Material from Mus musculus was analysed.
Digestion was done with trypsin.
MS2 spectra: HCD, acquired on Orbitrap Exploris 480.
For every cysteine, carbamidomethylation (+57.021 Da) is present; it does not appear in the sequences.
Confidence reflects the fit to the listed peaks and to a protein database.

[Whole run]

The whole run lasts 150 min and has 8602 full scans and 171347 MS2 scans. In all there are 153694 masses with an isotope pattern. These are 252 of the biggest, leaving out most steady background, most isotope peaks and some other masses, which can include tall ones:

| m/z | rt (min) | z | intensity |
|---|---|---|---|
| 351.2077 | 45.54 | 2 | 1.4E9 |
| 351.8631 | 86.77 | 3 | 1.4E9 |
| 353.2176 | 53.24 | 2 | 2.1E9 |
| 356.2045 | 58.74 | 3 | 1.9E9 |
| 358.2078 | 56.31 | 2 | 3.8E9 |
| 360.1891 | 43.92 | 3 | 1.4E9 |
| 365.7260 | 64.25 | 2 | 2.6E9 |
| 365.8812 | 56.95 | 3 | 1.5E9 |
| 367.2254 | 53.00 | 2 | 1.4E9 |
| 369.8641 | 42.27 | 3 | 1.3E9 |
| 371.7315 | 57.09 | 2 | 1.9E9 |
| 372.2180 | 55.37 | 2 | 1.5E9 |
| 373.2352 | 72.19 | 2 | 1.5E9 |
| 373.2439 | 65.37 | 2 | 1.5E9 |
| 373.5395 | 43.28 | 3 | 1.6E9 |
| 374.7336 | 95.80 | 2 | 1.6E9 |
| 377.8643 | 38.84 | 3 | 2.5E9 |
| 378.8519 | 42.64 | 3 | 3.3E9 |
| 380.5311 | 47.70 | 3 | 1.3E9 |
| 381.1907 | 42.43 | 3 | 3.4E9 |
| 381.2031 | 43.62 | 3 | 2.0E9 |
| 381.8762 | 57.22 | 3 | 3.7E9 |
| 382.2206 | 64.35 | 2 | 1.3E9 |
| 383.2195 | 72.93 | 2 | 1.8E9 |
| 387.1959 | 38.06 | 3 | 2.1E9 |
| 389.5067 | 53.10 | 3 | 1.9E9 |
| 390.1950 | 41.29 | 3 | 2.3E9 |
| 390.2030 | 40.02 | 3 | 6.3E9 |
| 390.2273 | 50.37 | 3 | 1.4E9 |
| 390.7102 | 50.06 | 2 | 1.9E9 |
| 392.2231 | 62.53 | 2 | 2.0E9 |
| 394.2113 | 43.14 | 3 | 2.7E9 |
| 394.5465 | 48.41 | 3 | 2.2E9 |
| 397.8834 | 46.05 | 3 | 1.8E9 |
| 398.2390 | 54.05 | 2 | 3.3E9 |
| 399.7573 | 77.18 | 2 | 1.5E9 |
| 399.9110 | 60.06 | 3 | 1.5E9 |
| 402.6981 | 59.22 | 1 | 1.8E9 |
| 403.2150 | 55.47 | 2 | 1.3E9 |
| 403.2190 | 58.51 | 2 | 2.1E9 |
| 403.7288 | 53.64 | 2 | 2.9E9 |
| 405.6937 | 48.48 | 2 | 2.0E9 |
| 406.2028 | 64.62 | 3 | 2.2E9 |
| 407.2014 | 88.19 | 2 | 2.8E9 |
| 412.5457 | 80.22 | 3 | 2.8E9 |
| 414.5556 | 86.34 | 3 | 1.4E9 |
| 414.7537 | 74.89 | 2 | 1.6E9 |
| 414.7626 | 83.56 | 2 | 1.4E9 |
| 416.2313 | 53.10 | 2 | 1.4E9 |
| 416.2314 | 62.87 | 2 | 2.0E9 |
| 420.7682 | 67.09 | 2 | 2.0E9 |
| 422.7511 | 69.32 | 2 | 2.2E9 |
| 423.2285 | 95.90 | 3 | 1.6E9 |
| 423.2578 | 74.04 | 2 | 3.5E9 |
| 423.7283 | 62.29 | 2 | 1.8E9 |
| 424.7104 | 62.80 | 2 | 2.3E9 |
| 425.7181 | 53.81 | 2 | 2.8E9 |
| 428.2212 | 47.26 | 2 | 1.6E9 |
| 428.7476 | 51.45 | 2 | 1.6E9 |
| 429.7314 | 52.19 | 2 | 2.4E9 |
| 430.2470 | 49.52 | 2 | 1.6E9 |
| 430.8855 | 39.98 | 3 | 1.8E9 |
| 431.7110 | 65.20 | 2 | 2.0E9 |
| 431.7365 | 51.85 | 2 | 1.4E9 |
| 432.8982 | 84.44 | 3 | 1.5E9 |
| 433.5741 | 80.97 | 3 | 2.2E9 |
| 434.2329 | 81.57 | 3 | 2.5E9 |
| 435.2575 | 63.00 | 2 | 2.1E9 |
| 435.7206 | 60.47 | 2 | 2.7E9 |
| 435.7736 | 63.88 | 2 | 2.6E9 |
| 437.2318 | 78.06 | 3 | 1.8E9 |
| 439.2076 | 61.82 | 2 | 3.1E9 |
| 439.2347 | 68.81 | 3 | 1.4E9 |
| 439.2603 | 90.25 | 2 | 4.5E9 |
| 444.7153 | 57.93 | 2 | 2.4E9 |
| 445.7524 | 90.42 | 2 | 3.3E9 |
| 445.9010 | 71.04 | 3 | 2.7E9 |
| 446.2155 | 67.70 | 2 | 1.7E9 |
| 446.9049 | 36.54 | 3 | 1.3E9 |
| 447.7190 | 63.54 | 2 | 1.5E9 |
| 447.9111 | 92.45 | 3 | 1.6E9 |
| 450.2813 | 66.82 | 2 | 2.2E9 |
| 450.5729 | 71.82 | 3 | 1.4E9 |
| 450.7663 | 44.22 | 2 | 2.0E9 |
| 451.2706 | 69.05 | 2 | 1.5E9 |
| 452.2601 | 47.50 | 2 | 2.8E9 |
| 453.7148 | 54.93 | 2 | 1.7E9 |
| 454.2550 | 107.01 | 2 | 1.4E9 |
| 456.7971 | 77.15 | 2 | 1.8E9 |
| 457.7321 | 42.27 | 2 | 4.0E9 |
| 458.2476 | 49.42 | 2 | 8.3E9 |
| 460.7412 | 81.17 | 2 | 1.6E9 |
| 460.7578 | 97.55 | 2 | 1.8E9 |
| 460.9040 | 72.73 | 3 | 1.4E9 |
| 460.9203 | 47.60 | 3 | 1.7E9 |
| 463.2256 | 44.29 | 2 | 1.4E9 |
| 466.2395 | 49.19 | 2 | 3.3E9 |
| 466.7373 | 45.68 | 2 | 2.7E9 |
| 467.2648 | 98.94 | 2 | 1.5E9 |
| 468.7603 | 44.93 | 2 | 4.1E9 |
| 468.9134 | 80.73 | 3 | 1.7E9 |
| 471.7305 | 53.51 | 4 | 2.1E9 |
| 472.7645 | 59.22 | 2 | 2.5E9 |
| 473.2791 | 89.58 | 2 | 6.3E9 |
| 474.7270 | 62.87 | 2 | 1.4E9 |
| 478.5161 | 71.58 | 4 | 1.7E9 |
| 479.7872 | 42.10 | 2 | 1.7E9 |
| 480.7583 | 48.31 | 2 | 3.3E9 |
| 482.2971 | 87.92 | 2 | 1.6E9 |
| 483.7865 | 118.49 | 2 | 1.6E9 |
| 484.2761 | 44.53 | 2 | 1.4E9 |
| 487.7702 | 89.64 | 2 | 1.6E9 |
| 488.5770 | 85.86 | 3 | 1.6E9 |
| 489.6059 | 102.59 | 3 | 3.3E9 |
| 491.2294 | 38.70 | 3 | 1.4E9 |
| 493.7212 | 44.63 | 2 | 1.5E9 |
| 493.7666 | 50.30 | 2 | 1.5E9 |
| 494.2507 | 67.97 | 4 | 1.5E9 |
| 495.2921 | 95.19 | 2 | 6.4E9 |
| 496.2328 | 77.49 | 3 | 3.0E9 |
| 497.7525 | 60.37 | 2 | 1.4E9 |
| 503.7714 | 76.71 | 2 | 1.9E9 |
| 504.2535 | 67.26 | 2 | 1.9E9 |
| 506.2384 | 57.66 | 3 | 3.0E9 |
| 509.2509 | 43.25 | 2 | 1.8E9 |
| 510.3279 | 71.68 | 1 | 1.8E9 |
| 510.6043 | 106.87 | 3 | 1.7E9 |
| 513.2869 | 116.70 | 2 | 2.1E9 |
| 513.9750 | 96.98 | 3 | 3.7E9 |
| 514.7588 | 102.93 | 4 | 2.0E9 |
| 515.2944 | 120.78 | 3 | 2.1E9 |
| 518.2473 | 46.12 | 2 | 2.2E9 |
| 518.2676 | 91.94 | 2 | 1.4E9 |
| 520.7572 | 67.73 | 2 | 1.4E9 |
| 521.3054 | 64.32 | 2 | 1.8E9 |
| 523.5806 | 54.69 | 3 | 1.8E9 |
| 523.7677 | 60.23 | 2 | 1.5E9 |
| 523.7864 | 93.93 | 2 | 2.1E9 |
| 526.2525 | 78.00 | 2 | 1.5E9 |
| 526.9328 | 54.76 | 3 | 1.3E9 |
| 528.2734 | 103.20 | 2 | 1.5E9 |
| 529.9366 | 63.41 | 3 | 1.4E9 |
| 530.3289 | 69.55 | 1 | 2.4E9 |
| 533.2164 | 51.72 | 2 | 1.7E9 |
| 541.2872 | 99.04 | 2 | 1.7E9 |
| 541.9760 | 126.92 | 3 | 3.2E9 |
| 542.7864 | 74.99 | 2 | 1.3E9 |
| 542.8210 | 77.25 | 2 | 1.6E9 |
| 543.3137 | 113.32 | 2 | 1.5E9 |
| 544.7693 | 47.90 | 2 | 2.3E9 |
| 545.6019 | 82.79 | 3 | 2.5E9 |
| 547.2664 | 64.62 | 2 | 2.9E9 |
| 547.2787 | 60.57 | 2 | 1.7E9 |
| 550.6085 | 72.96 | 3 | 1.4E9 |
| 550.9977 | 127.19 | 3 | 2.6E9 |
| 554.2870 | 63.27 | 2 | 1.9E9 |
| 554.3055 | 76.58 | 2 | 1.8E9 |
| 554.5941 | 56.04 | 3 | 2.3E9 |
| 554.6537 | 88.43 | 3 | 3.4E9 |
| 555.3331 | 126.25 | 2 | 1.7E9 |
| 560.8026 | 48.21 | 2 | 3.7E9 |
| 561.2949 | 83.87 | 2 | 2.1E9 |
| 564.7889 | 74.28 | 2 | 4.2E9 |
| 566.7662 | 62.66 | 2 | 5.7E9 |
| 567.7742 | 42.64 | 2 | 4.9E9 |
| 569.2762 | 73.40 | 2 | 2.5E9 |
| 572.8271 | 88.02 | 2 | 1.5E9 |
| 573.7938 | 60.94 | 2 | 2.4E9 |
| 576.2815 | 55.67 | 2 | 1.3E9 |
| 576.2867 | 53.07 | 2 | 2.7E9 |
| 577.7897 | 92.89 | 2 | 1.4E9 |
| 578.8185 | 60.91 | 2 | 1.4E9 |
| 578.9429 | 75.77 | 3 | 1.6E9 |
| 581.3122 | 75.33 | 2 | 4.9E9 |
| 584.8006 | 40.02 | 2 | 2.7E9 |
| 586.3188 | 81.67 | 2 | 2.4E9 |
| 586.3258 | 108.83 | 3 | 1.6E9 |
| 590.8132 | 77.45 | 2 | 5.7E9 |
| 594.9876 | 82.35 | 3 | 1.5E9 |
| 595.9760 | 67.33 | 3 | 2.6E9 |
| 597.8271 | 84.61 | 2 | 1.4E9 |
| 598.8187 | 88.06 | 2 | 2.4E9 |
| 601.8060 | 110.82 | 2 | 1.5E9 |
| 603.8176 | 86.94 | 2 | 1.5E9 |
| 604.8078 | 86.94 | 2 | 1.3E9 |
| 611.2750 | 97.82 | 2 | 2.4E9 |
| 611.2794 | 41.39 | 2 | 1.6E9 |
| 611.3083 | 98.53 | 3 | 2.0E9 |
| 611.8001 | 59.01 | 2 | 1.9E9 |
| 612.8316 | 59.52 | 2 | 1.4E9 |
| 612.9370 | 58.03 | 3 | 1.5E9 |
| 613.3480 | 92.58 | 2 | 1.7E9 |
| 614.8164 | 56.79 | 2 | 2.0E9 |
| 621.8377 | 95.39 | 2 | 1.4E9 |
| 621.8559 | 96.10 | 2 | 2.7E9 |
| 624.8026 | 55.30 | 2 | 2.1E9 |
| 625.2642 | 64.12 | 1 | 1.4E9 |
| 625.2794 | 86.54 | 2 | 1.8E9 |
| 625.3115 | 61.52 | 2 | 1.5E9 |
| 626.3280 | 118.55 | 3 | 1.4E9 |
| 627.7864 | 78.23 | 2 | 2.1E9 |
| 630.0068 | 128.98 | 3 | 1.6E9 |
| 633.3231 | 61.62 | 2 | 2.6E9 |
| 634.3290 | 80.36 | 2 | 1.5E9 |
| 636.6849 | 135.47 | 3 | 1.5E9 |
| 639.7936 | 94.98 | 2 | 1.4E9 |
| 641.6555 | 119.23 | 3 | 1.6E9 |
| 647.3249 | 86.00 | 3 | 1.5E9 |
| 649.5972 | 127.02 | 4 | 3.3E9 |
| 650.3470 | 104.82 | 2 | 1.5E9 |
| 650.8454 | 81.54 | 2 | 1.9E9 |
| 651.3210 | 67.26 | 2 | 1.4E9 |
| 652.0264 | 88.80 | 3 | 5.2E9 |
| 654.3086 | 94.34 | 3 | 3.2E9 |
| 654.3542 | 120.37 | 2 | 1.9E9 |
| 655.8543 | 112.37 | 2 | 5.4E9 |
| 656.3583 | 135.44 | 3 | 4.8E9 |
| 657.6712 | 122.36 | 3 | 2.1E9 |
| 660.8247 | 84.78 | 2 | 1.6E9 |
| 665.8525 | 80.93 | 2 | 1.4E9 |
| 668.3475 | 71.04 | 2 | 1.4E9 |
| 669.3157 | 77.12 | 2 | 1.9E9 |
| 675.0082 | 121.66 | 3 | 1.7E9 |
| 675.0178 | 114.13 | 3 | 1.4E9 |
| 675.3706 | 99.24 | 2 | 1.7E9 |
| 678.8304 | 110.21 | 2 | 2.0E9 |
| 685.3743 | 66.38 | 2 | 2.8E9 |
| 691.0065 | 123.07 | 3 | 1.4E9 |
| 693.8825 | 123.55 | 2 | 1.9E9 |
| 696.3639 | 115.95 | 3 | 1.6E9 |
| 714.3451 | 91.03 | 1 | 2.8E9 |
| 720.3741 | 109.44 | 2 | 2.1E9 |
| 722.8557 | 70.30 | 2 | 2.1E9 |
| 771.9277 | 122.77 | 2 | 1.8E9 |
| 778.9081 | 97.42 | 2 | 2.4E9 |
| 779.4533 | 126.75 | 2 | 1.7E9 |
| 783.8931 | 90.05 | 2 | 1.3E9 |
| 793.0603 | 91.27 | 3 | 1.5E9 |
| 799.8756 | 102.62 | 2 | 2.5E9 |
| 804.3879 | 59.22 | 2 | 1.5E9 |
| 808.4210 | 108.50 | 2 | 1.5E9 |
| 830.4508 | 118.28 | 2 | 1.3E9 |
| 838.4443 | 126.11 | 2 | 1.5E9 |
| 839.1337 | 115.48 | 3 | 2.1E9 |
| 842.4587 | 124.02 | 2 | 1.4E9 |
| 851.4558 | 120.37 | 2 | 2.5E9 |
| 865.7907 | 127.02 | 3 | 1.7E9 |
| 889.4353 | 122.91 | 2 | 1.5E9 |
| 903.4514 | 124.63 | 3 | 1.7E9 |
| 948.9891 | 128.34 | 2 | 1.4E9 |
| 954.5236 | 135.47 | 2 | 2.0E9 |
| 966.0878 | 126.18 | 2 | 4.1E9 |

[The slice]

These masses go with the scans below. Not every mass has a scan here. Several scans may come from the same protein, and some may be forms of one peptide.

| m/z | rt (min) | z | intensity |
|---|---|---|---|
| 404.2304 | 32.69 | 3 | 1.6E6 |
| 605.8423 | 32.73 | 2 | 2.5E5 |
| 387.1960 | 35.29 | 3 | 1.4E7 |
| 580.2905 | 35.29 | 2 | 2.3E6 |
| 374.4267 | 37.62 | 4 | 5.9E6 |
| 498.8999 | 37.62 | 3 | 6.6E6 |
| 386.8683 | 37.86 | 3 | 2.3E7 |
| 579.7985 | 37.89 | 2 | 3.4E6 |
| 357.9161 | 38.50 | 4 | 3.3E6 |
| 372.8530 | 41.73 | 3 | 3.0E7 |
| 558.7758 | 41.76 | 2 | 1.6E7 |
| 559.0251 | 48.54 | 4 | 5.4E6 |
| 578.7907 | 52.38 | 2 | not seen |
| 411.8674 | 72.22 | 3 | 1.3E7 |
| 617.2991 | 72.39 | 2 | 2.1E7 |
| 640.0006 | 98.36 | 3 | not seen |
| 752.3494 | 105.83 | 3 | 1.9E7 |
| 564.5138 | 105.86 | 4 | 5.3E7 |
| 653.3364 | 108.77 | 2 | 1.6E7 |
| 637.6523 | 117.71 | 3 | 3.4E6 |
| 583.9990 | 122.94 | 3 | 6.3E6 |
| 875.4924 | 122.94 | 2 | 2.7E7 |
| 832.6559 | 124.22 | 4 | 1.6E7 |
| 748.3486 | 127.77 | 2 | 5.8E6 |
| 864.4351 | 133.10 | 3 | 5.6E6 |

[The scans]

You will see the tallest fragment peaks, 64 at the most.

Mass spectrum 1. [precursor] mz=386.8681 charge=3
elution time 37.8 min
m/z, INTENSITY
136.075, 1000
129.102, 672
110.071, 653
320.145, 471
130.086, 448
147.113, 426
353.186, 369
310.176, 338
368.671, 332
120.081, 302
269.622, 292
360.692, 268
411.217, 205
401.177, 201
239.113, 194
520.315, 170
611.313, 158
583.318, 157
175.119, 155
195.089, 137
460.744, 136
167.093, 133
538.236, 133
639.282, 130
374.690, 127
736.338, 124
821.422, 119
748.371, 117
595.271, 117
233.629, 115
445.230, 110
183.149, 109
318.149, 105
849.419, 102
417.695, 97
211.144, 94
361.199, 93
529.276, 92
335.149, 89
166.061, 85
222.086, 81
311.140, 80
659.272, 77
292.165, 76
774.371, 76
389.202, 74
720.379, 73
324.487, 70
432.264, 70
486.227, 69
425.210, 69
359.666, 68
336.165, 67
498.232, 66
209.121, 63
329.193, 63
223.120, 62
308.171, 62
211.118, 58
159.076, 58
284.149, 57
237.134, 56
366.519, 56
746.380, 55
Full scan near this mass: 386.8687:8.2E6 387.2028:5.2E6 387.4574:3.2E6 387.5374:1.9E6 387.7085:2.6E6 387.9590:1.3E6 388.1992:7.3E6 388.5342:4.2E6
Fragment ions: 147.113 -> y1 | 310.176 -> y2 | 520.315 -> y4 | 460.744 -> y7²⁺ | 529.276 -> y8²⁺ | 353.186 -> y8³⁺ | 239.113 -> b2 | 639.282 -> b5 | 320.145 -> b5²⁺ | 736.338 -> b6 | 368.671 -> b6²⁺ | 849.419 -> b7 | 425.210 -> b7²⁺ | 129.102 -> y1-H2O | 130.086 -> y1-NH3 | 292.165 -> y2-H2O | 311.140 -> b5-H2O²⁺ | 359.666 -> b6-H2O²⁺ | 498.232 -> b8-NH3²⁺ | 211.118 -> a2 | 821.422 -> a7 | 183.149 -> int PI-CO | 211.144 -> int PI | 401.177 -> int ERD | 538.236 -> int HERD | 110.071 -> immonium H | 136.075 -> immonium Y
Candidate: THERDPIYK (very high, 99%)
Source protein: Caspase-12 (Casp12, O08736)

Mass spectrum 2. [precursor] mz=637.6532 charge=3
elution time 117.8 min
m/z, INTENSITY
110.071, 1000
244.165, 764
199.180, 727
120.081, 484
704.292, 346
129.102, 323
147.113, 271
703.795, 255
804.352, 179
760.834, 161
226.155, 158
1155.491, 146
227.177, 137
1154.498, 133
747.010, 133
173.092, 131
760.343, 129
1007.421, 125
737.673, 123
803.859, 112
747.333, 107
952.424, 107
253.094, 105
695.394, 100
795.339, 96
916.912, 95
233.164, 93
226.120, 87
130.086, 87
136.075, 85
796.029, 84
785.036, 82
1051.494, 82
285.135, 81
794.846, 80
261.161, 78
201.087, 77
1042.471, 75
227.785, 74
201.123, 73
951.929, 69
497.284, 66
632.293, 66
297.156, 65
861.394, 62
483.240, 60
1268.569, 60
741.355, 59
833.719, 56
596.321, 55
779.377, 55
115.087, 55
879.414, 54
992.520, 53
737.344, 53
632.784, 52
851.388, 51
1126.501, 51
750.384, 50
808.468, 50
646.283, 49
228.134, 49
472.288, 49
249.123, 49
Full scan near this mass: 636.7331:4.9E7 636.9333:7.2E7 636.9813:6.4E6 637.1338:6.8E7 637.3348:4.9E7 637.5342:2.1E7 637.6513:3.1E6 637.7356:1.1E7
Fragment ions: 147.113 -> y1 | 750.384 -> y7 | 879.414 -> y8 | 992.520 -> y9 | 741.355 -> y13²⁺ | 201.087 -> b2 | 129.102 -> y1-H2O | 130.086 -> y1-NH3 | 173.092 -> a2 | 120.081 -> immonium F
Candidate: AENLVENFLEKTDMAGK isolated at M+2 (moderate, 80%); alternatively something unlisted (very low, 20%)
Source protein: Caspase-12 (Casp12, O08736), if the peptide is right

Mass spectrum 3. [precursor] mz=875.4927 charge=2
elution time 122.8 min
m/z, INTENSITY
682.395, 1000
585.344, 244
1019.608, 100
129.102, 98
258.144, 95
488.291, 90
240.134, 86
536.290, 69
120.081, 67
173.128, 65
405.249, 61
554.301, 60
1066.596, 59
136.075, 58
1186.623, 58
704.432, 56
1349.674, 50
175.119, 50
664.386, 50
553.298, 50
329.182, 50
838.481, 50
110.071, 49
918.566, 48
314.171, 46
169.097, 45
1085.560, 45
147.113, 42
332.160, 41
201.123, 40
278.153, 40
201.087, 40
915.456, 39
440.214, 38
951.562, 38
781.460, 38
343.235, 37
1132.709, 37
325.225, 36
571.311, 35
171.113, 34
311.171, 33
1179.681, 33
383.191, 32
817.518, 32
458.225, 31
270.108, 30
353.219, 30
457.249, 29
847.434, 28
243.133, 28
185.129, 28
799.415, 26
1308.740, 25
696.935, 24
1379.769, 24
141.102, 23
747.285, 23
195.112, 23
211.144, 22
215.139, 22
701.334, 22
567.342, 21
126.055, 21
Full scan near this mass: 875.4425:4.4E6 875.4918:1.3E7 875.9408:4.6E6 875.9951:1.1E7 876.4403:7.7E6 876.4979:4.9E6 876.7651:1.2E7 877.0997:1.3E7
Fragment ions: 147.113 -> y1 | 278.153 -> y2 | 488.291 -> y4 | 585.344 -> y5 | 682.395 -> y6 | 781.460 -> y7 | 838.481 -> y8 | 951.562 -> y9 | 1066.596 -> y10 | 1179.681 -> y11 | 1308.740 -> y12 | 1379.769 -> y13 | 171.113 -> b2 | 258.144 -> b3 | 571.311 -> b6 | 799.415 -> b8 | 129.102 -> y1-H2O | 240.134 -> b3-H2O | 353.219 -> b4-H2O | 553.298 -> b6-H2O | 173.128 -> int SI-CO | 185.129 -> int IA | 195.112 -> int PP | 201.087 -> int AE | 201.123 -> int SI | 211.144 -> int PI | 215.139 -> int EI-CO | 243.133 -> int EI | 314.171 -> int IAE | 329.182 -> int GSIA | 405.249 -> int PPPI | 536.290 -> int PPPIM
Candidate: LGSIAEIDLGVPPPIMK (very high, 99%)
Source protein: Serrate RNA effector molecule homolog (Srrt, Q99MR6)

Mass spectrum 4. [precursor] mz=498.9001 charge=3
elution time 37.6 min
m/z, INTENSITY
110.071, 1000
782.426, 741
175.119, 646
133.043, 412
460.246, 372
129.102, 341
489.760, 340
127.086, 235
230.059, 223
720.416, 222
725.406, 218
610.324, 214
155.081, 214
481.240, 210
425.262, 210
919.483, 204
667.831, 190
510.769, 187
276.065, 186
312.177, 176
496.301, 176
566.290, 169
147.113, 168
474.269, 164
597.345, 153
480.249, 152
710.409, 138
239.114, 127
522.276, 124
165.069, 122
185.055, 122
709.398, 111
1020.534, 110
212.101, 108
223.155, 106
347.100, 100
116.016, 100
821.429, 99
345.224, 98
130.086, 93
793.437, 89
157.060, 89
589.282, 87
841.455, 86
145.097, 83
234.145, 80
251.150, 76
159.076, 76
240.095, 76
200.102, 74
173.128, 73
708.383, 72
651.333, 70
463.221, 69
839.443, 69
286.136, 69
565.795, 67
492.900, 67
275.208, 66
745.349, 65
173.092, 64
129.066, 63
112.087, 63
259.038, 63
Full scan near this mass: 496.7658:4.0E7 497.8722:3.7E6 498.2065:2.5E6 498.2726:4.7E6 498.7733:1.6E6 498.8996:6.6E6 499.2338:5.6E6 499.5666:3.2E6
Fragment ions: 175.119 -> y1 | 312.177 -> y2 | 425.262 -> y3 | 496.301 -> y4 | 597.345 -> y5 | 725.406 -> y7 | 782.426 -> y8 | 919.483 -> y9 | 460.246 -> y9²⁺ | 1020.534 -> y10 | 510.769 -> y10²⁺ | 610.324 -> y12²⁺ | 667.831 -> y13²⁺ | 276.065 -> b2 | 347.100 -> b3 | 708.383 -> y7-NH3 | 565.795 -> y11-H2O²⁺ | 566.290 -> y11-NH3²⁺ | 133.043 -> a1 | 492.900 -> precursor-H2O³⁺ | 129.066 -> int GA | 145.097 -> int AT-CO | 155.081 -> int AT-H2O | 173.092 -> int AT | 200.102 -> int AQ | 239.114 -> int TH | 110.071 -> immonium H | 112.087 -> immonium R-NH3
Candidate: CDAQTHGGATALHR (very high, 99%)
Source protein: Ankyrin repeat domain-containing protein 39 (Ankrd39, Q9D2X0)
Another precursor seems to contribute: HLRDEGLR [z=2] - 251.150 -> b2 | 345.224 -> y3 | 474.269 -> y4 | 522.276 -> b4 | 821.429 -> b7

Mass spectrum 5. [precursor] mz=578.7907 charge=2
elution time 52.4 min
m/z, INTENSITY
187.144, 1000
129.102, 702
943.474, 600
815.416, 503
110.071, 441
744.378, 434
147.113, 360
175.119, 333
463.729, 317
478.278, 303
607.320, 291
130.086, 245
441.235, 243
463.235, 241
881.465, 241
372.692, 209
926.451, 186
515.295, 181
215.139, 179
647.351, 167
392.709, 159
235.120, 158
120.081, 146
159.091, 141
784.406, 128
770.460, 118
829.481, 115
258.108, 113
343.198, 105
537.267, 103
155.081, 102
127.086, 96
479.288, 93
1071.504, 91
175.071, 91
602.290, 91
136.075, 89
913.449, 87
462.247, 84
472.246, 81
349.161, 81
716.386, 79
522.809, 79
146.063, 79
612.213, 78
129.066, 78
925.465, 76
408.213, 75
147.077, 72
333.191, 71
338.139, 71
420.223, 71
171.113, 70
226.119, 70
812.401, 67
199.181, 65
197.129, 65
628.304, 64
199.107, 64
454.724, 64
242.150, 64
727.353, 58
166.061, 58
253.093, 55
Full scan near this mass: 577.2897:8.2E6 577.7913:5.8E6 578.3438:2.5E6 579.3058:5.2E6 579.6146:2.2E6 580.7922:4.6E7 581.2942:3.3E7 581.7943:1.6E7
Fragment ions: 147.113 -> y1 | 333.191 -> y2 | 420.223 -> y3 | 647.351 -> y5 | 784.406 -> y6 | 392.709 -> y6²⁺ | 881.465 -> y7 | 441.235 -> y7²⁺ | 175.071 -> b2 | 129.102 -> y1-H2O | 130.086 -> y1-NH3 | 515.295 -> y4-H2O | 258.108 -> b3-H2O | 147.077 -> a2 | 349.161 -> int PHN | 462.247 -> int PHNI | 110.071 -> immonium H | 159.091 -> immonium W
Candidate: SSTPHNISWK (very high, 99%)
Source protein: Caspase-12 (Casp12, O08736)

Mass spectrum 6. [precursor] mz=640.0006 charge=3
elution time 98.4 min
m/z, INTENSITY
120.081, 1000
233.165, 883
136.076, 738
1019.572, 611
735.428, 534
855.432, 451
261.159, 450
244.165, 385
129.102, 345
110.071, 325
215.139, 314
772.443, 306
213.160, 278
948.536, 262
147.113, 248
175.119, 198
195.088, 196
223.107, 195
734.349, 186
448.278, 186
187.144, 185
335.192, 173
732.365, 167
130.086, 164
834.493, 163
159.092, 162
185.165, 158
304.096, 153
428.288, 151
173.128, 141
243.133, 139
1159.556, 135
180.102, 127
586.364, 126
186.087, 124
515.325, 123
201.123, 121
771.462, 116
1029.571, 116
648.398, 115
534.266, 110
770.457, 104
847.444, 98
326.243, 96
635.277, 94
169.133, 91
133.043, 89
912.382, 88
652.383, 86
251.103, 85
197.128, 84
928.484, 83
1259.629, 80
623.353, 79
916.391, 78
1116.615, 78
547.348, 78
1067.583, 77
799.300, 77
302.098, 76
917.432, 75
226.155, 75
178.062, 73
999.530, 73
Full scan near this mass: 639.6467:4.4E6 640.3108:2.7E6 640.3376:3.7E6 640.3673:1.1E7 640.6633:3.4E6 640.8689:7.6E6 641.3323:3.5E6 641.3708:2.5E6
Fragment ions: 147.113 -> y1 | 428.288 -> y4 | 515.325 -> y5 | 652.383 -> y6 | 195.088 -> b2 | 799.300 -> b7 | 912.382 -> b8 | 129.102 -> y1-H2O | 130.086 -> y1-NH3 | 110.071 -> immonium H | 133.043 -> immonium C(cam)
Candidate: GHEDICSLLLQHSPALK (high, 90%)
Source protein: Ankyrin repeat domain-containing protein 39 (Ankrd39, Q9D2X0)
Another precursor seems to contribute: FLANVSTVLTSK [z=2] - 261.159 -> b2 | 335.192 -> y3 | 448.278 -> y4 | 547.348 -> y5 | 648.398 -> y6 | 735.428 -> y7 | 834.493 -> y8 | 948.536 -> y9 | 1019.572 -> y10

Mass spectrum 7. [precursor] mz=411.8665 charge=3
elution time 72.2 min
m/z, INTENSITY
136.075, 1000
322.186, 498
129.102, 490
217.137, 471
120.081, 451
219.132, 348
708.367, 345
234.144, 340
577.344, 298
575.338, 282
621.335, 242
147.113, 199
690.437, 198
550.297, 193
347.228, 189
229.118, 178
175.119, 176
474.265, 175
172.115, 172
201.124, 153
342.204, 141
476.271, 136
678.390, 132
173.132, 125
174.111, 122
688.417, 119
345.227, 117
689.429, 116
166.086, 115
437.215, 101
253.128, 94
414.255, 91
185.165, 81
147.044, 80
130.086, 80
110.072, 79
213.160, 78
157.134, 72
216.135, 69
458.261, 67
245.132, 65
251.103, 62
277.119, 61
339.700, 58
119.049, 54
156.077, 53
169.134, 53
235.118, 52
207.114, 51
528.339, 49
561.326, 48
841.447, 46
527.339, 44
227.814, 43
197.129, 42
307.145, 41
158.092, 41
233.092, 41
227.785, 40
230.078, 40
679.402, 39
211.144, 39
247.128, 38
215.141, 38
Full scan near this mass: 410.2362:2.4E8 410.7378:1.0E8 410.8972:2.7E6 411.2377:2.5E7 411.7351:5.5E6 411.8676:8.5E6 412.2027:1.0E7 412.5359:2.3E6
Fragment ions: 175.119 -> y1 | 322.186 -> y2 | 437.215 -> y3 | 550.297 -> y4 | 678.390 -> y5 | 339.700 -> y5²⁺ | 841.447 -> y6 | 158.092 -> y1-NH3 | 120.081 -> immonium F | 136.075 -> immonium Y
Candidate: YNDYKLDFR (very high, 99%)
Source protein: Serrate RNA effector molecule homolog (Srrt, Q99MR6)

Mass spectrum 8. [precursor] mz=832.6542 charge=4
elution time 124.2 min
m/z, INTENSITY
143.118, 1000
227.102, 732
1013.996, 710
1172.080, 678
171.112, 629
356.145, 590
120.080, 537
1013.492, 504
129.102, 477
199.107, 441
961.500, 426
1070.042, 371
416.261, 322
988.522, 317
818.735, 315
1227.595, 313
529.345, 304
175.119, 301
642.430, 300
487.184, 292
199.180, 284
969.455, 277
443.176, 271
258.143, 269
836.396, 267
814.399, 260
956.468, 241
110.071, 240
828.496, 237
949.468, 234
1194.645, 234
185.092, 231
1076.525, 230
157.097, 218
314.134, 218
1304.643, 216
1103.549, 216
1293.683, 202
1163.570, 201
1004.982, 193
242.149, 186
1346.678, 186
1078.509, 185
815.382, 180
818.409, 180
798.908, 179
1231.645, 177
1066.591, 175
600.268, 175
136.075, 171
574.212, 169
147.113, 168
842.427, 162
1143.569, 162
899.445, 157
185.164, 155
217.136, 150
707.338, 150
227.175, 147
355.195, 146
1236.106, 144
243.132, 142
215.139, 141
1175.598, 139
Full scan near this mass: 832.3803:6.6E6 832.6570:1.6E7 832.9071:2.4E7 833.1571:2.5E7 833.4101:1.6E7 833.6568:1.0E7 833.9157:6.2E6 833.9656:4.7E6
Fragment ions: 175.119 -> y1 | 416.261 -> y3 | 529.345 -> y4 | 642.430 -> y5 | 828.496 -> y7 | 988.522 -> y8 | 1103.549 -> y9 | 1231.645 -> y10 | 1346.678 -> y11 | 798.908 -> y13²⁺ | 842.427 -> y14²⁺ | 899.445 -> y15²⁺ | 956.468 -> y16²⁺ | 1013.492 -> y17²⁺ | 1070.042 -> y18²⁺ | 1143.569 -> y19²⁺ | 1172.080 -> y20²⁺ | 1236.106 -> y21²⁺ | 171.112 -> b2 | 258.143 -> b3 | 355.195 -> b4 | 1004.982 -> y17-NH3²⁺ | 1163.570 -> y20-NH3²⁺ | 1227.595 -> y21-NH3²⁺ | 143.118 -> a2 | 157.097 -> int SP-CO | 185.092 -> int SP | 199.107 -> int PE-CO | 199.180 -> int LI-CO | 215.139 -> int EL-CO | 227.102 -> int PE | 227.175 -> int LI | 242.149 -> int LQ | 243.132 -> int EL | 314.134 -> int SPE | 356.145 -> int PEE | 443.176 -> int SPEE | 487.184 -> int PEEM | 600.268 -> int PEEML | 110.071 -> immonium H | 120.080 -> immonium F | 1013.996 -> y17²⁺ 13C
Candidate: AVSPEEMLQGFLNNNSHLDKDCGELILQR (very high, 99%)
Source protein: Serine hydrolase-like protein (Serhl, Q9EPB5)

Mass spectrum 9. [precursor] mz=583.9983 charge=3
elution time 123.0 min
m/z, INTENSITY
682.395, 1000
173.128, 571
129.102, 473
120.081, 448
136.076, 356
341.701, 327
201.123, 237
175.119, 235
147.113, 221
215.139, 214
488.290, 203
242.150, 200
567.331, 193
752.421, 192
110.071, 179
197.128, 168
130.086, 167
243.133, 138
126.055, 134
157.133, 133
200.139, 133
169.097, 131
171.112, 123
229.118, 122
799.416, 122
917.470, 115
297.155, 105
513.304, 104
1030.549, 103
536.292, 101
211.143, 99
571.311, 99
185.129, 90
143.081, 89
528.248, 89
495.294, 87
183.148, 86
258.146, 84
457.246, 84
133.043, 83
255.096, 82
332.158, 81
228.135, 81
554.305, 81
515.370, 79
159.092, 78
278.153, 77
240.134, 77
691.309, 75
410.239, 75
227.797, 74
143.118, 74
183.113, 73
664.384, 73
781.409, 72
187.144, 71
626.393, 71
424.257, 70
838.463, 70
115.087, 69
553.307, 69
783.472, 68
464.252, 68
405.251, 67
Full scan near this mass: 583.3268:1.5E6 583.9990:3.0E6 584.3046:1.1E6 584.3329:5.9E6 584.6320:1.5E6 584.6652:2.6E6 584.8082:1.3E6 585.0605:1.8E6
The same neutral mass as scan 3, at another charge and at about the same time. Shared peaks include scan 3's b2, b3, b6, b8, y1, y2, y4 and y6.
Fragment ions: 147.113 -> y1 | 278.153 -> y2 | 488.290 -> y4 | 682.395 -> y6 | 341.701 -> y6²⁺ | 171.112 -> b2 | 258.146 -> b3 | 571.311 -> b6 | 799.416 -> b8 | 129.102 -> y1-H2O | 130.086 -> y1-NH3 | 240.134 -> b3-H2O | 424.257 -> b5-H2O | 781.409 -> b8-H2O | 143.118 -> a2 | 405.251 -> int PPPI | 536.292 -> int PPPIM
Candidate: LGSIAEIDLGVPPPIMK (very high, 99%)
Source protein: Serrate RNA effector molecule homolog (Srrt, Q99MR6)

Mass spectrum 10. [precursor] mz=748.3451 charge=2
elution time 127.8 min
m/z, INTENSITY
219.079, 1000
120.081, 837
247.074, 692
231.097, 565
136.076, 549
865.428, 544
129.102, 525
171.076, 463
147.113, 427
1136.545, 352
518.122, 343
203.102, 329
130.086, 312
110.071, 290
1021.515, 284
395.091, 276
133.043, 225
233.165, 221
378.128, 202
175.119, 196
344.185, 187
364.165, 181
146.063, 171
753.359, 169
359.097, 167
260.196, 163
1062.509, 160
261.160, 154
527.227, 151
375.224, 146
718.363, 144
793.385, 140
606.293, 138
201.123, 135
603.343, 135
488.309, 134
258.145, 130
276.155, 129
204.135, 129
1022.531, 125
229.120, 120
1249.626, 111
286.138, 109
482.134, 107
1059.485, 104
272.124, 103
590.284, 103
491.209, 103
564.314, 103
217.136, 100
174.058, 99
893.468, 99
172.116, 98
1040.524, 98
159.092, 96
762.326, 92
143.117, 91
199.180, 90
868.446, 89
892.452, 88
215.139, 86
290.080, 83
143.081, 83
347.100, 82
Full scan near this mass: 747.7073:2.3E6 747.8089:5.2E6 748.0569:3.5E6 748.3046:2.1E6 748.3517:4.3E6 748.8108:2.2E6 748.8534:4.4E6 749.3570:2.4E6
Fragment ions: 147.113 -> y1 | 276.155 -> y2 | 375.224 -> y3 | 488.309 -> y4 | 603.343 -> y5 | 718.363 -> y6 | 865.428 -> y7 | 1021.515 -> y9 | 1136.545 -> y10 | 1249.626 -> y11 | 247.074 -> b2 | 129.102 -> y1-H2O | 130.086 -> y1-NH3 | 258.145 -> y2-H2O | 219.079 -> a2 | 272.124 -> int DGV | 286.138 -> int LDG | 378.128 -> int FDD | 120.081 -> immonium F
Candidate: DMLDGVFDDLVEK (high, 90%)
Source protein: Caspase-12 (Casp12, O08736)

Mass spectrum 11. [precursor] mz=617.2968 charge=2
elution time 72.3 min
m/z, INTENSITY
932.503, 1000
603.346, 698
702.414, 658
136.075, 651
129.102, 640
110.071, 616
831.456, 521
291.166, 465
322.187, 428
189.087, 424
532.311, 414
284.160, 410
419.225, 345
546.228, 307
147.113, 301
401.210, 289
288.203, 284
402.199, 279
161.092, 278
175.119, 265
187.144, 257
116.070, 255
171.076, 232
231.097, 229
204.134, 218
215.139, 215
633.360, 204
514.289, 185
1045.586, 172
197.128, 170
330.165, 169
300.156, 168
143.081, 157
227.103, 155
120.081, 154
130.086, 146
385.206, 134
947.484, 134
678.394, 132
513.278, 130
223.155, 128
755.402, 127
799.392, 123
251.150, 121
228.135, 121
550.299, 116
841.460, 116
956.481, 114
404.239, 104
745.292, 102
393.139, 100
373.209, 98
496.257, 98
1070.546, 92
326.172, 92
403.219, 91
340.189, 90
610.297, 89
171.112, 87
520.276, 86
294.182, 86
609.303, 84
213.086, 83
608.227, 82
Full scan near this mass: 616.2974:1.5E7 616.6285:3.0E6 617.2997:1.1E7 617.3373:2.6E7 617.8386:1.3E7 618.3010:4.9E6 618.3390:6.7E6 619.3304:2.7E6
The same neutral mass as scan 7, in a different charge state and at about the same time. Shared peaks include that scan's y1, y2, y4, y5 and y6.
Fragment ions: 175.119 -> y1 | 322.187 -> y2 | 550.299 -> y4 | 678.394 -> y5 | 841.460 -> y6 | 956.481 -> y7 | 393.139 -> b3 | 120.081 -> immonium F | 136.075 -> immonium Y
Candidate: YNDYKLDFR (high, 90%)
Source protein: Serrate RNA effector molecule homolog (Srrt, Q99MR6)

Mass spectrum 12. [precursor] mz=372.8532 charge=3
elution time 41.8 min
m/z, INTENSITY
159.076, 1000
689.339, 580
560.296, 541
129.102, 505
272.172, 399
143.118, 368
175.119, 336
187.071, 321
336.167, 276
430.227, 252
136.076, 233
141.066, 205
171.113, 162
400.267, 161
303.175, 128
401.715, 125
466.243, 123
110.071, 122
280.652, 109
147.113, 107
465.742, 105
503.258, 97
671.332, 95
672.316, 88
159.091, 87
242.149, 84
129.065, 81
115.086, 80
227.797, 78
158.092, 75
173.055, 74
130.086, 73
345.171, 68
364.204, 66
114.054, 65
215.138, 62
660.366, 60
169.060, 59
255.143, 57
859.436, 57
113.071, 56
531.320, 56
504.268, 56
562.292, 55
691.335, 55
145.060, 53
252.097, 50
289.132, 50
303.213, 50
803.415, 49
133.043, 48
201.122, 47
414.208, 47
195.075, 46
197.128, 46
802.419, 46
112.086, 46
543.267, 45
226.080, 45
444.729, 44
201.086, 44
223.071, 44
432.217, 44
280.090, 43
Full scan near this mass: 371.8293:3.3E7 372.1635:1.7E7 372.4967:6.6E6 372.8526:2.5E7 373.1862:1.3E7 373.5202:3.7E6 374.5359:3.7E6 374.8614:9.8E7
Fragment ions: 175.119 -> y1 | 272.172 -> y2 | 400.267 -> y3 | 560.296 -> y4 | 280.652 -> y4²⁺ | 689.339 -> y5 | 345.171 -> y5²⁺ | 802.419 -> y6 | 401.715 -> y6²⁺ | 859.436 -> y7 | 430.227 -> y7²⁺ | 465.742 -> y8²⁺ | 187.071 -> b2 | 158.092 -> y1-NH3 | 255.143 -> y2-NH3 | 543.267 -> y4-NH3 | 671.332 -> y5-H2O | 672.316 -> y5-NH3 | 336.167 -> y5-H2O²⁺ | 169.060 -> b2-H2O | 159.076 -> a2 | 129.065 -> int AG | 143.118 -> int GL-CO | 171.113 -> int GL | 242.149 -> int AGL | 289.132 -> int CK | 112.086 -> immonium R-NH3 | 133.043 -> immonium C(cam) | 466.243 -> y8²⁺ 13C
Candidate: DAAGLECKPR (very high, 99%)
Source protein: Serrate RNA effector molecule homolog (Srrt, Q99MR6)

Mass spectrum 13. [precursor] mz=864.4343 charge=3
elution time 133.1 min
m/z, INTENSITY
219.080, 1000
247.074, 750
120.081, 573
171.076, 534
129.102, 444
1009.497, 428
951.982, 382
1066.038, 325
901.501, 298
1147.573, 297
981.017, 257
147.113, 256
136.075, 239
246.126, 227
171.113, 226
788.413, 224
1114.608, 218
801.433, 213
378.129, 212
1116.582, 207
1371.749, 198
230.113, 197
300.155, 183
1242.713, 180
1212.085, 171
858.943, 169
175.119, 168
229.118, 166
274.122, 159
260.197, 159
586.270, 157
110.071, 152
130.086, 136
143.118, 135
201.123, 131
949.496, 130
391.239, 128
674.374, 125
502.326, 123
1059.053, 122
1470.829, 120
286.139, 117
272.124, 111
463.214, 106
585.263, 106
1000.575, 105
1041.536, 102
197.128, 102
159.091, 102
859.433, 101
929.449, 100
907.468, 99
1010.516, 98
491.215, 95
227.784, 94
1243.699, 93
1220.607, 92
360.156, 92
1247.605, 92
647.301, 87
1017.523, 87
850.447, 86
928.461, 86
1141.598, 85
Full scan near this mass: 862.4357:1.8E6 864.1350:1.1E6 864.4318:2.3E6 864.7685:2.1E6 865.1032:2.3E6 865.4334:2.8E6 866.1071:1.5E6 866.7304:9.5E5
Against scan 10, the neutral mass is about 1095.61 Da heavier. The peaks in common include that scan's b2 and y1. Shifted by that mass: scan 10's y2 to 1371.749 (y12 here), y3 to 1470.829 (y13 here).
Fragment ions: 147.113 -> y1 | 260.197 -> y2 | 502.326 -> y4 | 674.374 -> y6 | 788.413 -> y7 | 901.501 -> y8 | 1000.575 -> y9 | 1114.608 -> y10 | 1242.713 -> y11 | 1371.749 -> y12 | 1470.829 -> y13 | 907.468 -> y16²⁺ | 981.017 -> y17²⁺ | 1059.053 -> y19²⁺ | 1116.582 -> y20²⁺ | 247.074 -> b2 | 360.156 -> b3 | 129.102 -> y1-H2O | 130.086 -> y1-NH3 | 219.080 -> a2 | 201.123 -> int LD-CO | 229.118 -> int LD | 272.124 -> int DGV | 286.139 -> int LDG | 378.129 -> int FDD | 491.215 -> int FDDL | 120.081 -> immonium F
Candidate: DMLDGVFDDLVEKNVLNGDELLK (very high, 99%)
Source protein: Caspase-12 (Casp12, O08736)

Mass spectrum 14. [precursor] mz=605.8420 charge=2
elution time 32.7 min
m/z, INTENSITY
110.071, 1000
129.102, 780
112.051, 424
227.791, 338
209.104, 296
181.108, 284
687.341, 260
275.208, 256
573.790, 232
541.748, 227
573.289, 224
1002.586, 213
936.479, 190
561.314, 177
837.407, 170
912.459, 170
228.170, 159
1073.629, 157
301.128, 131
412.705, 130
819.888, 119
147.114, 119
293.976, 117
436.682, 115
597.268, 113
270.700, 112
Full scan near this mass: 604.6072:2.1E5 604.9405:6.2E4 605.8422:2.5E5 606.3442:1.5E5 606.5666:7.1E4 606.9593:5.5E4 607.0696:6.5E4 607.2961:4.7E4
Fragment ions: 147.114 -> y1 | 275.208 -> y2 | 1002.586 -> y8 | 1073.629 -> y9 | 209.104 -> b2 | 837.407 -> b7 | 936.479 -> b8 | 129.102 -> y1-H2O | 561.314 -> b5-H2O | 181.108 -> a2 | 228.170 -> int VK | 110.071 -> immonium H
Candidate: HAEKIEEVKK (very high, 99%)
Source protein: Serrate RNA effector molecule homolog (Srrt, Q99MR6)

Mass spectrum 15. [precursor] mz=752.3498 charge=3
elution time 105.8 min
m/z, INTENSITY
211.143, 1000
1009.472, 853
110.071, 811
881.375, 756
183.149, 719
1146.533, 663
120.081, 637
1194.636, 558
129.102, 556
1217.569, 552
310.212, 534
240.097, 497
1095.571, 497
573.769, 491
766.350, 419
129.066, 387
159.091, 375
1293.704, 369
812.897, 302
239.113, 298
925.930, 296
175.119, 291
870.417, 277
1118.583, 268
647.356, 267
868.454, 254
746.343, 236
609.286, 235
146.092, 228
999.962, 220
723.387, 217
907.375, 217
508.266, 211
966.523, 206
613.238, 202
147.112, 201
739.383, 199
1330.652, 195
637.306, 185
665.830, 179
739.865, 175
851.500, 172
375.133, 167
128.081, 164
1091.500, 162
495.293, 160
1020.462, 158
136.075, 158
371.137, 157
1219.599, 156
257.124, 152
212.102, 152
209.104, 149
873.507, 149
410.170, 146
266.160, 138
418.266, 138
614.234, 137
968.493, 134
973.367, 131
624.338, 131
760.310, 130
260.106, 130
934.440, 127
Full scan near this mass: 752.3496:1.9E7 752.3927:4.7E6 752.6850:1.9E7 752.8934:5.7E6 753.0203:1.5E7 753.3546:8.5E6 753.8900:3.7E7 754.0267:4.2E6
Fragment ions: 175.119 -> y1 | 508.266 -> y3 | 637.306 -> y4 | 766.350 -> y5 | 881.375 -> y6 | 1009.472 -> y7 | 1146.533 -> y8 | 573.769 -> y8²⁺ | 1217.569 -> y9 | 609.286 -> y9²⁺ | 1330.652 -> y10 | 665.830 -> y10²⁺ | 812.897 -> y12²⁺ | 870.417 -> y13²⁺ | 934.440 -> y14²⁺ | 999.962 -> y15²⁺ | 257.124 -> b2 | 925.930 -> y14-NH3²⁺ | 239.113 -> b2-H2O | 240.097 -> b2-NH3 | 371.137 -> b3-NH3 | 613.238 -> b5-H2O | 760.310 -> b6-H2O | 907.375 -> b7-H2O | 1020.462 -> b8-H2O | 1091.500 -> b9-H2O | 746.343 -> precursor-H2O³⁺ | 209.104 -> int AH | 260.106 -> int QM | 266.160 -> int HK | 375.133 -> int MQD | 410.170 -> int DFF | 110.071 -> immonium H | 120.081 -> immonium F | 159.091 -> immonium W
Candidate: QQMQDFFLAHKDEEWFR (very high, 99%)
Source protein: Serrate RNA effector molecule homolog (Srrt, Q99MR6)

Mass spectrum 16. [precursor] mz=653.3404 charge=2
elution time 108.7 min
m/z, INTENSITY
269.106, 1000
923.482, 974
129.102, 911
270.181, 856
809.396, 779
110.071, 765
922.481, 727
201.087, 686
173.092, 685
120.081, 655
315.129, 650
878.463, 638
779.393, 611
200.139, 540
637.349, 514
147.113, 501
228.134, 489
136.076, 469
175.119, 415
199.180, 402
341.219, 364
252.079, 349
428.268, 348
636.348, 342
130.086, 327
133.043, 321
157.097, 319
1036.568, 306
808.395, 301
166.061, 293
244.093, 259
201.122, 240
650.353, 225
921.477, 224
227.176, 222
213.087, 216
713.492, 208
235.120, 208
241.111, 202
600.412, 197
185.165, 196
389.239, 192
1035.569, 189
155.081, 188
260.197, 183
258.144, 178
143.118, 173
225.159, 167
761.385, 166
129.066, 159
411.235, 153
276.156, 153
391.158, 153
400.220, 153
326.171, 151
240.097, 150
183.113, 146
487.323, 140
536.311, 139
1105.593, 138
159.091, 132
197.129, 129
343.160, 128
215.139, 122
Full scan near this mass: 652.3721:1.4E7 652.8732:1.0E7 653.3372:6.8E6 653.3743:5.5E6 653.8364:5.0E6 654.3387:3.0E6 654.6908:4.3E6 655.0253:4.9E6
Fragment ions: 147.113 -> y1 | 276.156 -> y2 | 389.239 -> y3 | 536.311 -> y4 | 650.353 -> y5 | 779.393 -> y6 | 878.463 -> y7 | 1105.593 -> y9 | 201.087 -> b2 | 315.129 -> b3 | 129.102 -> y1-H2O | 130.086 -> y1-NH3 | 258.144 -> y2-H2O | 761.385 -> y6-H2O | 173.092 -> a2 | 343.160 -> int VEN | 120.081 -> immonium F
Candidate: AENLVENFLEK (very high, 99%)
Source protein: Caspase-12 (Casp12, O08736)
Another precursor seems to contribute: GVLILGDAYNLR [z=2] - 157.097 -> b2 | 175.119 -> y1 | 270.181 -> b3 | 636.348 -> y5 | 808.395 -> y7 | 921.477 -> y8

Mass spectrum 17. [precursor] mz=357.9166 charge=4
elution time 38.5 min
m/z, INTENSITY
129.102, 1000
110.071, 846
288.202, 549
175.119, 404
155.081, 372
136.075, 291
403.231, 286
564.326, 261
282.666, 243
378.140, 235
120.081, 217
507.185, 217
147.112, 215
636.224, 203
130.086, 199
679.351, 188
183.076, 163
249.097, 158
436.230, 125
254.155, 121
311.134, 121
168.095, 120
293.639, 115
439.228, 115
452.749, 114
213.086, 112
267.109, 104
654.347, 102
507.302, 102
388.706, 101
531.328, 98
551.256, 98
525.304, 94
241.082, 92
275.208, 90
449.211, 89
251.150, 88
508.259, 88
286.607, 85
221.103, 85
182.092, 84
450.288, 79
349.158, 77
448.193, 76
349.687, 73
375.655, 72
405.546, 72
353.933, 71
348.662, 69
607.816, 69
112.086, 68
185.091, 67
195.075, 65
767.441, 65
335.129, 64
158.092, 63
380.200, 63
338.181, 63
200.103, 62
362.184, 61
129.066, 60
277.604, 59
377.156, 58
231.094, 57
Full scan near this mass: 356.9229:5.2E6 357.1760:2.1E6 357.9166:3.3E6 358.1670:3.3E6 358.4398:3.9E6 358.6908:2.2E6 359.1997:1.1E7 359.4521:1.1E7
Fragment ions: 147.112 -> y1 | 507.302 -> y4 | 254.155 -> y4²⁺ | 564.326 -> y5 | 282.666 -> y5²⁺ | 679.351 -> y6 | 388.706 -> y7²⁺ | 293.639 -> y10⁴⁺ | 375.655 -> b6²⁺ | 129.102 -> y1-H2O | 130.086 -> y1-NH3 | 241.082 -> b2-NH3 | 377.156 -> b3-H2O | 378.140 -> b3-NH3 | 507.185 -> b4-NH3 | 636.224 -> b5-NH3 | 110.071 -> immonium H | 112.086 -> immonium R-NH3 | 120.081 -> immonium F
Candidate: QEHEEPDGGFRK (very high, 99%)
Source protein: Protein phosphatase 1 regulatory subunit 12C (Ppp1r12c, Q3UMT1)

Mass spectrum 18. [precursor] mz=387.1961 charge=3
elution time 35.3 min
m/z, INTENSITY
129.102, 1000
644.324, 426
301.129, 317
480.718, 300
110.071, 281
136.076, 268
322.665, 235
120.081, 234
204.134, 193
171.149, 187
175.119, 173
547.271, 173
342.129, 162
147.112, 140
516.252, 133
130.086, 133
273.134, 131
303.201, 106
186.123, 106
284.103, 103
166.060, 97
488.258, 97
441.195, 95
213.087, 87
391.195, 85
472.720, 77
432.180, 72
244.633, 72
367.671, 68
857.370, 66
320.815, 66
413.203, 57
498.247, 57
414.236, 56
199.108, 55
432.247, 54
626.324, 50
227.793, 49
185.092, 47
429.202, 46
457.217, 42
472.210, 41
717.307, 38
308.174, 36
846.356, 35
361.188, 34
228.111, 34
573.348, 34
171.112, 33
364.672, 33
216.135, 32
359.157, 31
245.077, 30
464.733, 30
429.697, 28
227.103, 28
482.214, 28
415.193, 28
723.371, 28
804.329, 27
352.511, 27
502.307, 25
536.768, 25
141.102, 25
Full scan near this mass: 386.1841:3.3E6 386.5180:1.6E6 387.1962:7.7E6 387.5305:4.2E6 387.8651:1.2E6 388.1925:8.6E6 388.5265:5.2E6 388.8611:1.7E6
Fragment ions: 147.112 -> y1 | 204.134 -> y2 | 303.201 -> y3 | 432.247 -> y4 | 547.271 -> y5 | 644.324 -> y6 | 322.665 -> y6²⁺ | 391.195 -> y7²⁺ | 472.720 -> y8²⁺ | 536.768 -> y9²⁺ | 216.135 -> b2 | 516.252 -> b4 | 364.672 -> b6²⁺ | 857.370 -> b7 | 429.202 -> b7²⁺ | 129.102 -> y1-H2O | 130.086 -> y1-NH3 | 186.123 -> y2-H2O | 414.236 -> y4-H2O | 626.324 -> y6-H2O | 199.108 -> b2-NH3 | 361.188 -> b3-H2O | 498.247 -> b4-H2O | 488.258 -> a4 | 342.129 -> int PDE | 441.195 -> int PDEV | 110.071 -> immonium H | 136.076 -> immonium Y
Candidate: SKYHPDEVGK (very high, 99%)
Source protein: Serrate RNA effector molecule homolog (Srrt, Q99MR6)

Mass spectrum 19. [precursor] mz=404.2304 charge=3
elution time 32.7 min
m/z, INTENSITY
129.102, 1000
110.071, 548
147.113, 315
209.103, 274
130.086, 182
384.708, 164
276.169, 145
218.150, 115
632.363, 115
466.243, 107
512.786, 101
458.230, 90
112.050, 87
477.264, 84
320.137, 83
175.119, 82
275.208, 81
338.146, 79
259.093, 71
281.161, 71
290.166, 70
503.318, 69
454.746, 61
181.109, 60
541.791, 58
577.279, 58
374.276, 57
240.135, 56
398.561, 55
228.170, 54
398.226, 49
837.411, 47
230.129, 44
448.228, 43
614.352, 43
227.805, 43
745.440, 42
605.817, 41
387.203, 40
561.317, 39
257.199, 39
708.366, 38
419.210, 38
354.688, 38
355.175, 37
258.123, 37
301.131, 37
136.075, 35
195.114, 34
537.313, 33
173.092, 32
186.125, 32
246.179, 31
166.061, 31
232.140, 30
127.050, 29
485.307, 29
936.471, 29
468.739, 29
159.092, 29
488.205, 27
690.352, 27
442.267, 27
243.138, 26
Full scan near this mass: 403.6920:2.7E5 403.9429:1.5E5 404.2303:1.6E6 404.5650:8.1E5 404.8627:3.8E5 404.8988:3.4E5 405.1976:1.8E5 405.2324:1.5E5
Same neutral mass as scan 14, in a different charge state and at about the same time. The peaks in common include scan 14's b2, b7, b8, y1 and y2.
Fragment ions: 147.113 -> y1 | 275.208 -> y2 | 374.276 -> y3 | 503.318 -> y4 | 632.363 -> y5 | 745.440 -> y6 | 537.313 -> y9²⁺ | 209.103 -> b2 | 338.146 -> b3 | 466.243 -> b4 | 290.166 -> b5²⁺ | 708.366 -> b6 | 354.688 -> b6²⁺ | 837.411 -> b7 | 419.210 -> b7²⁺ | 936.471 -> b8 | 468.739 -> b8²⁺ | 129.102 -> y1-H2O | 130.086 -> y1-NH3 | 257.199 -> y2-H2O | 485.307 -> y4-H2O | 614.352 -> y5-H2O | 320.137 -> b3-H2O | 448.228 -> b4-H2O | 561.317 -> b5-H2O | 281.161 -> b5-H2O²⁺ | 690.352 -> b6-H2O | 181.109 -> a2 | 398.226 -> precursor-H2O³⁺ | 228.170 -> int VK | 259.093 -> int EE | 442.267 -> int AEKI | 110.071 -> immonium H | 398.561 -> precursor-H2O³⁺ 13C
Candidate: HAEKIEEVKK (very high, 99%)
Source protein: Serrate RNA effector molecule homolog (Srrt, Q99MR6)

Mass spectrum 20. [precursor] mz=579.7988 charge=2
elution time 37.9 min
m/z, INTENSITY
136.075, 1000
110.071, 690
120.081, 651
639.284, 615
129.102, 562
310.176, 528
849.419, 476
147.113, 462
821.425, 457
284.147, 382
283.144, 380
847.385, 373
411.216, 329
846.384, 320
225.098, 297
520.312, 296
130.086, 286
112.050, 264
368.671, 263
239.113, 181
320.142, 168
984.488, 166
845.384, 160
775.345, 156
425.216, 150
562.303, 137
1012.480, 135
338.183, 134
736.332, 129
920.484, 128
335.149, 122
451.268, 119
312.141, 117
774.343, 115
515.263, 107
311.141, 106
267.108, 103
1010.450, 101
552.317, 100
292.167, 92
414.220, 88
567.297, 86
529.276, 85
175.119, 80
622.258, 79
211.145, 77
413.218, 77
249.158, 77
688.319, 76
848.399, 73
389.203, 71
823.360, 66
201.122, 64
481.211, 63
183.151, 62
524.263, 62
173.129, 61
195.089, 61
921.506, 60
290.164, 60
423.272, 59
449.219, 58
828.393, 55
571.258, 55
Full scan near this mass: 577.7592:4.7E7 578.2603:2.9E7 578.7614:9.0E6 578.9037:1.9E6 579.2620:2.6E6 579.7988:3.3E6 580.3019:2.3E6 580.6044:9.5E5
Same neutral mass as scan 1, in a different charge state and at about the same time. The peaks in common include that scan's b6, b6²⁺, b7, b7²⁺, y1, y2, y4 and y8²⁺.
Fragment ions: 147.113 -> y1 | 310.176 -> y2 | 520.312 -> y4 | 920.484 -> y7 | 529.276 -> y8²⁺ | 239.113 -> b2 | 524.263 -> b4 | 639.284 -> b5 | 320.142 -> b5²⁺ | 736.332 -> b6 | 368.671 -> b6²⁺ | 849.419 -> b7 | 425.216 -> b7²⁺ | 1012.480 -> b8 | 129.102 -> y1-H2O | 130.086 -> y1-NH3 | 292.167 -> y2-H2O | 622.258 -> b5-NH3 | 311.141 -> b5-H2O²⁺ | 821.425 -> a7 | 984.488 -> a8 | 183.151 -> int PI-CO | 211.145 -> int PI | 267.108 -> int HE | 110.071 -> immonium H | 136.075 -> immonium Y
Candidate: THERDPIYK (very high, 99%)
Source protein: Caspase-12 (Casp12, O08736)

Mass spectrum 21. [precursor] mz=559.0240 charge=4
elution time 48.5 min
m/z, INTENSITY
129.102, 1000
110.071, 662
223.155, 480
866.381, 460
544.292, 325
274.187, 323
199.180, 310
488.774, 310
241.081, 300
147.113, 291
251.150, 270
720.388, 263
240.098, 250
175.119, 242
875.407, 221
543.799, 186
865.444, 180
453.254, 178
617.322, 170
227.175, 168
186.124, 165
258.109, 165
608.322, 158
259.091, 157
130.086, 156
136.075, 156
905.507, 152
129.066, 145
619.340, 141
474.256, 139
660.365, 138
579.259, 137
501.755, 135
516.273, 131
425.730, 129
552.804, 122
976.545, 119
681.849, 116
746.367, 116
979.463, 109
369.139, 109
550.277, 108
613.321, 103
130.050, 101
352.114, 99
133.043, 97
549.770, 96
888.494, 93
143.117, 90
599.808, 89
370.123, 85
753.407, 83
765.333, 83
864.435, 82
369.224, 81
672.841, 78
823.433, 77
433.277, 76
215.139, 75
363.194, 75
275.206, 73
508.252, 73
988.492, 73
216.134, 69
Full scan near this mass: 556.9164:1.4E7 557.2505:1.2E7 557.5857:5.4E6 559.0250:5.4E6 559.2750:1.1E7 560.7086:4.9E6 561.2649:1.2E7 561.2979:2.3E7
Fragment ions: 147.113 -> y1 | 275.206 -> y2 | 433.277 -> y4 | 619.340 -> y6 | 720.388 -> y7 | 905.507 -> y9 | 453.254 -> y9²⁺ | 976.545 -> y10 | 488.774 -> y10²⁺ | 552.804 -> y11²⁺ | 617.322 -> y12²⁺ | 681.849 -> y13²⁺ | 746.367 -> y14²⁺ | 875.407 -> y16²⁺ | 227.175 -> b2 | 613.321 -> b5 | 129.102 -> y1-H2O | 130.086 -> y1-NH3 | 543.799 -> y11-H2O²⁺ | 544.292 -> y11-NH3²⁺ | 608.322 -> y12-H2O²⁺ | 672.841 -> y13-H2O²⁺ | 199.180 -> a2 | 240.098 -> int GEA-H2O | 258.109 -> int GEA
Candidate: ILEQEEEEEQAGKTGEASKK (very high, 99%)
Source protein: Serrate RNA effector molecule homolog (Srrt, Q99MR6)

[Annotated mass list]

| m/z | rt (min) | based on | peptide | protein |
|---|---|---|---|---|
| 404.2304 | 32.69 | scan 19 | HAEKIEEVKK | Srrt |
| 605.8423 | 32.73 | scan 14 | HAEKIEEVKK | Srrt |
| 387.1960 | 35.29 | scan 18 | SKYHPDEVGK | Srrt |
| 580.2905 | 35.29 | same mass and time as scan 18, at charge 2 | SKYHPDEVGK | Srrt |
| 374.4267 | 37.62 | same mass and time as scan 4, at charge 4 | CDAQTHGGATALHR | Ankrd39 |
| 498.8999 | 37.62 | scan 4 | CDAQTHGGATALHR | Ankrd39 |
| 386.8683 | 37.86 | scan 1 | THERDPIYK | Casp12 |
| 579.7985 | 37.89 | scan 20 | THERDPIYK | Casp12 |
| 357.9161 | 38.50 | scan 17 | QEHEEPDGGFRK | Ppp1r12c |
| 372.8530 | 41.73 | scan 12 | DAAGLECKPR | Srrt |
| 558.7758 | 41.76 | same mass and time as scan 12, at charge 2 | DAAGLECKPR | Srrt |
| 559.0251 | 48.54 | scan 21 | ILEQEEEEEQAGKTGEASKK | Srrt |
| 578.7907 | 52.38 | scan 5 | SSTPHNISWK | Casp12 |
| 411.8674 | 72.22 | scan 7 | YNDYKLDFR | Srrt |
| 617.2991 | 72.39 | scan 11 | YNDYKLDFR | Srrt |
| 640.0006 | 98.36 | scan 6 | GHEDICSLLLQHSPALK | Ankrd39 |
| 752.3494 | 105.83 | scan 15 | QQMQDFFLAHKDEEWFR | Srrt |
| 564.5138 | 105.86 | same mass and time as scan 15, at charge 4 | QQMQDFFLAHKDEEWFR | Srrt |
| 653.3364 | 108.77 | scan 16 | AENLVENFLEK | Casp12 |
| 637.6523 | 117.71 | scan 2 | AENLVENFLEKTDMAGK isolated at M+2 (uncertain) | Casp12, if the peptide is right |
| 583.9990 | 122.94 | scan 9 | LGSIAEIDLGVPPPIMK | Srrt |
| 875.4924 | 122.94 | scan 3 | LGSIAEIDLGVPPPIMK | Srrt |
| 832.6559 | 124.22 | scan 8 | AVSPEEMLQGFLNNNSHLDKDCGELILQR | Serhl |
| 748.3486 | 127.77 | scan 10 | DMLDGVFDDLVEK | Casp12 |
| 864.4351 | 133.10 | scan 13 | DMLDGVFDDLVEKNVLNGDELLK | Casp12 |

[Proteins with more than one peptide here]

- Scans 1, 5, 10, 13, 16 and 20: 5 peptides of Caspase-12 (Casp12, O08736). These scans cover residues 6-14, 21-43, 55-65 and 347-356 of its 419 residues. Scan 2 may belong here too.
- Scans 3, 7, 9, 11, 12, 14, 15, 18, 19 and 21: 7 peptides of Serrate RNA effector molecule homolog (Srrt, Q99MR6). These scans cover residues 134-150, 172-180, 182-208, 267-286, 405-414 and 735-744 of its 875 residues.
- Scans 4 and 6: 2 peptides of Ankyrin repeat domain-containing protein 39 (Ankrd39, Q9D2X0). These scans cover residues 90-103 and 141-157 of its 183 residues.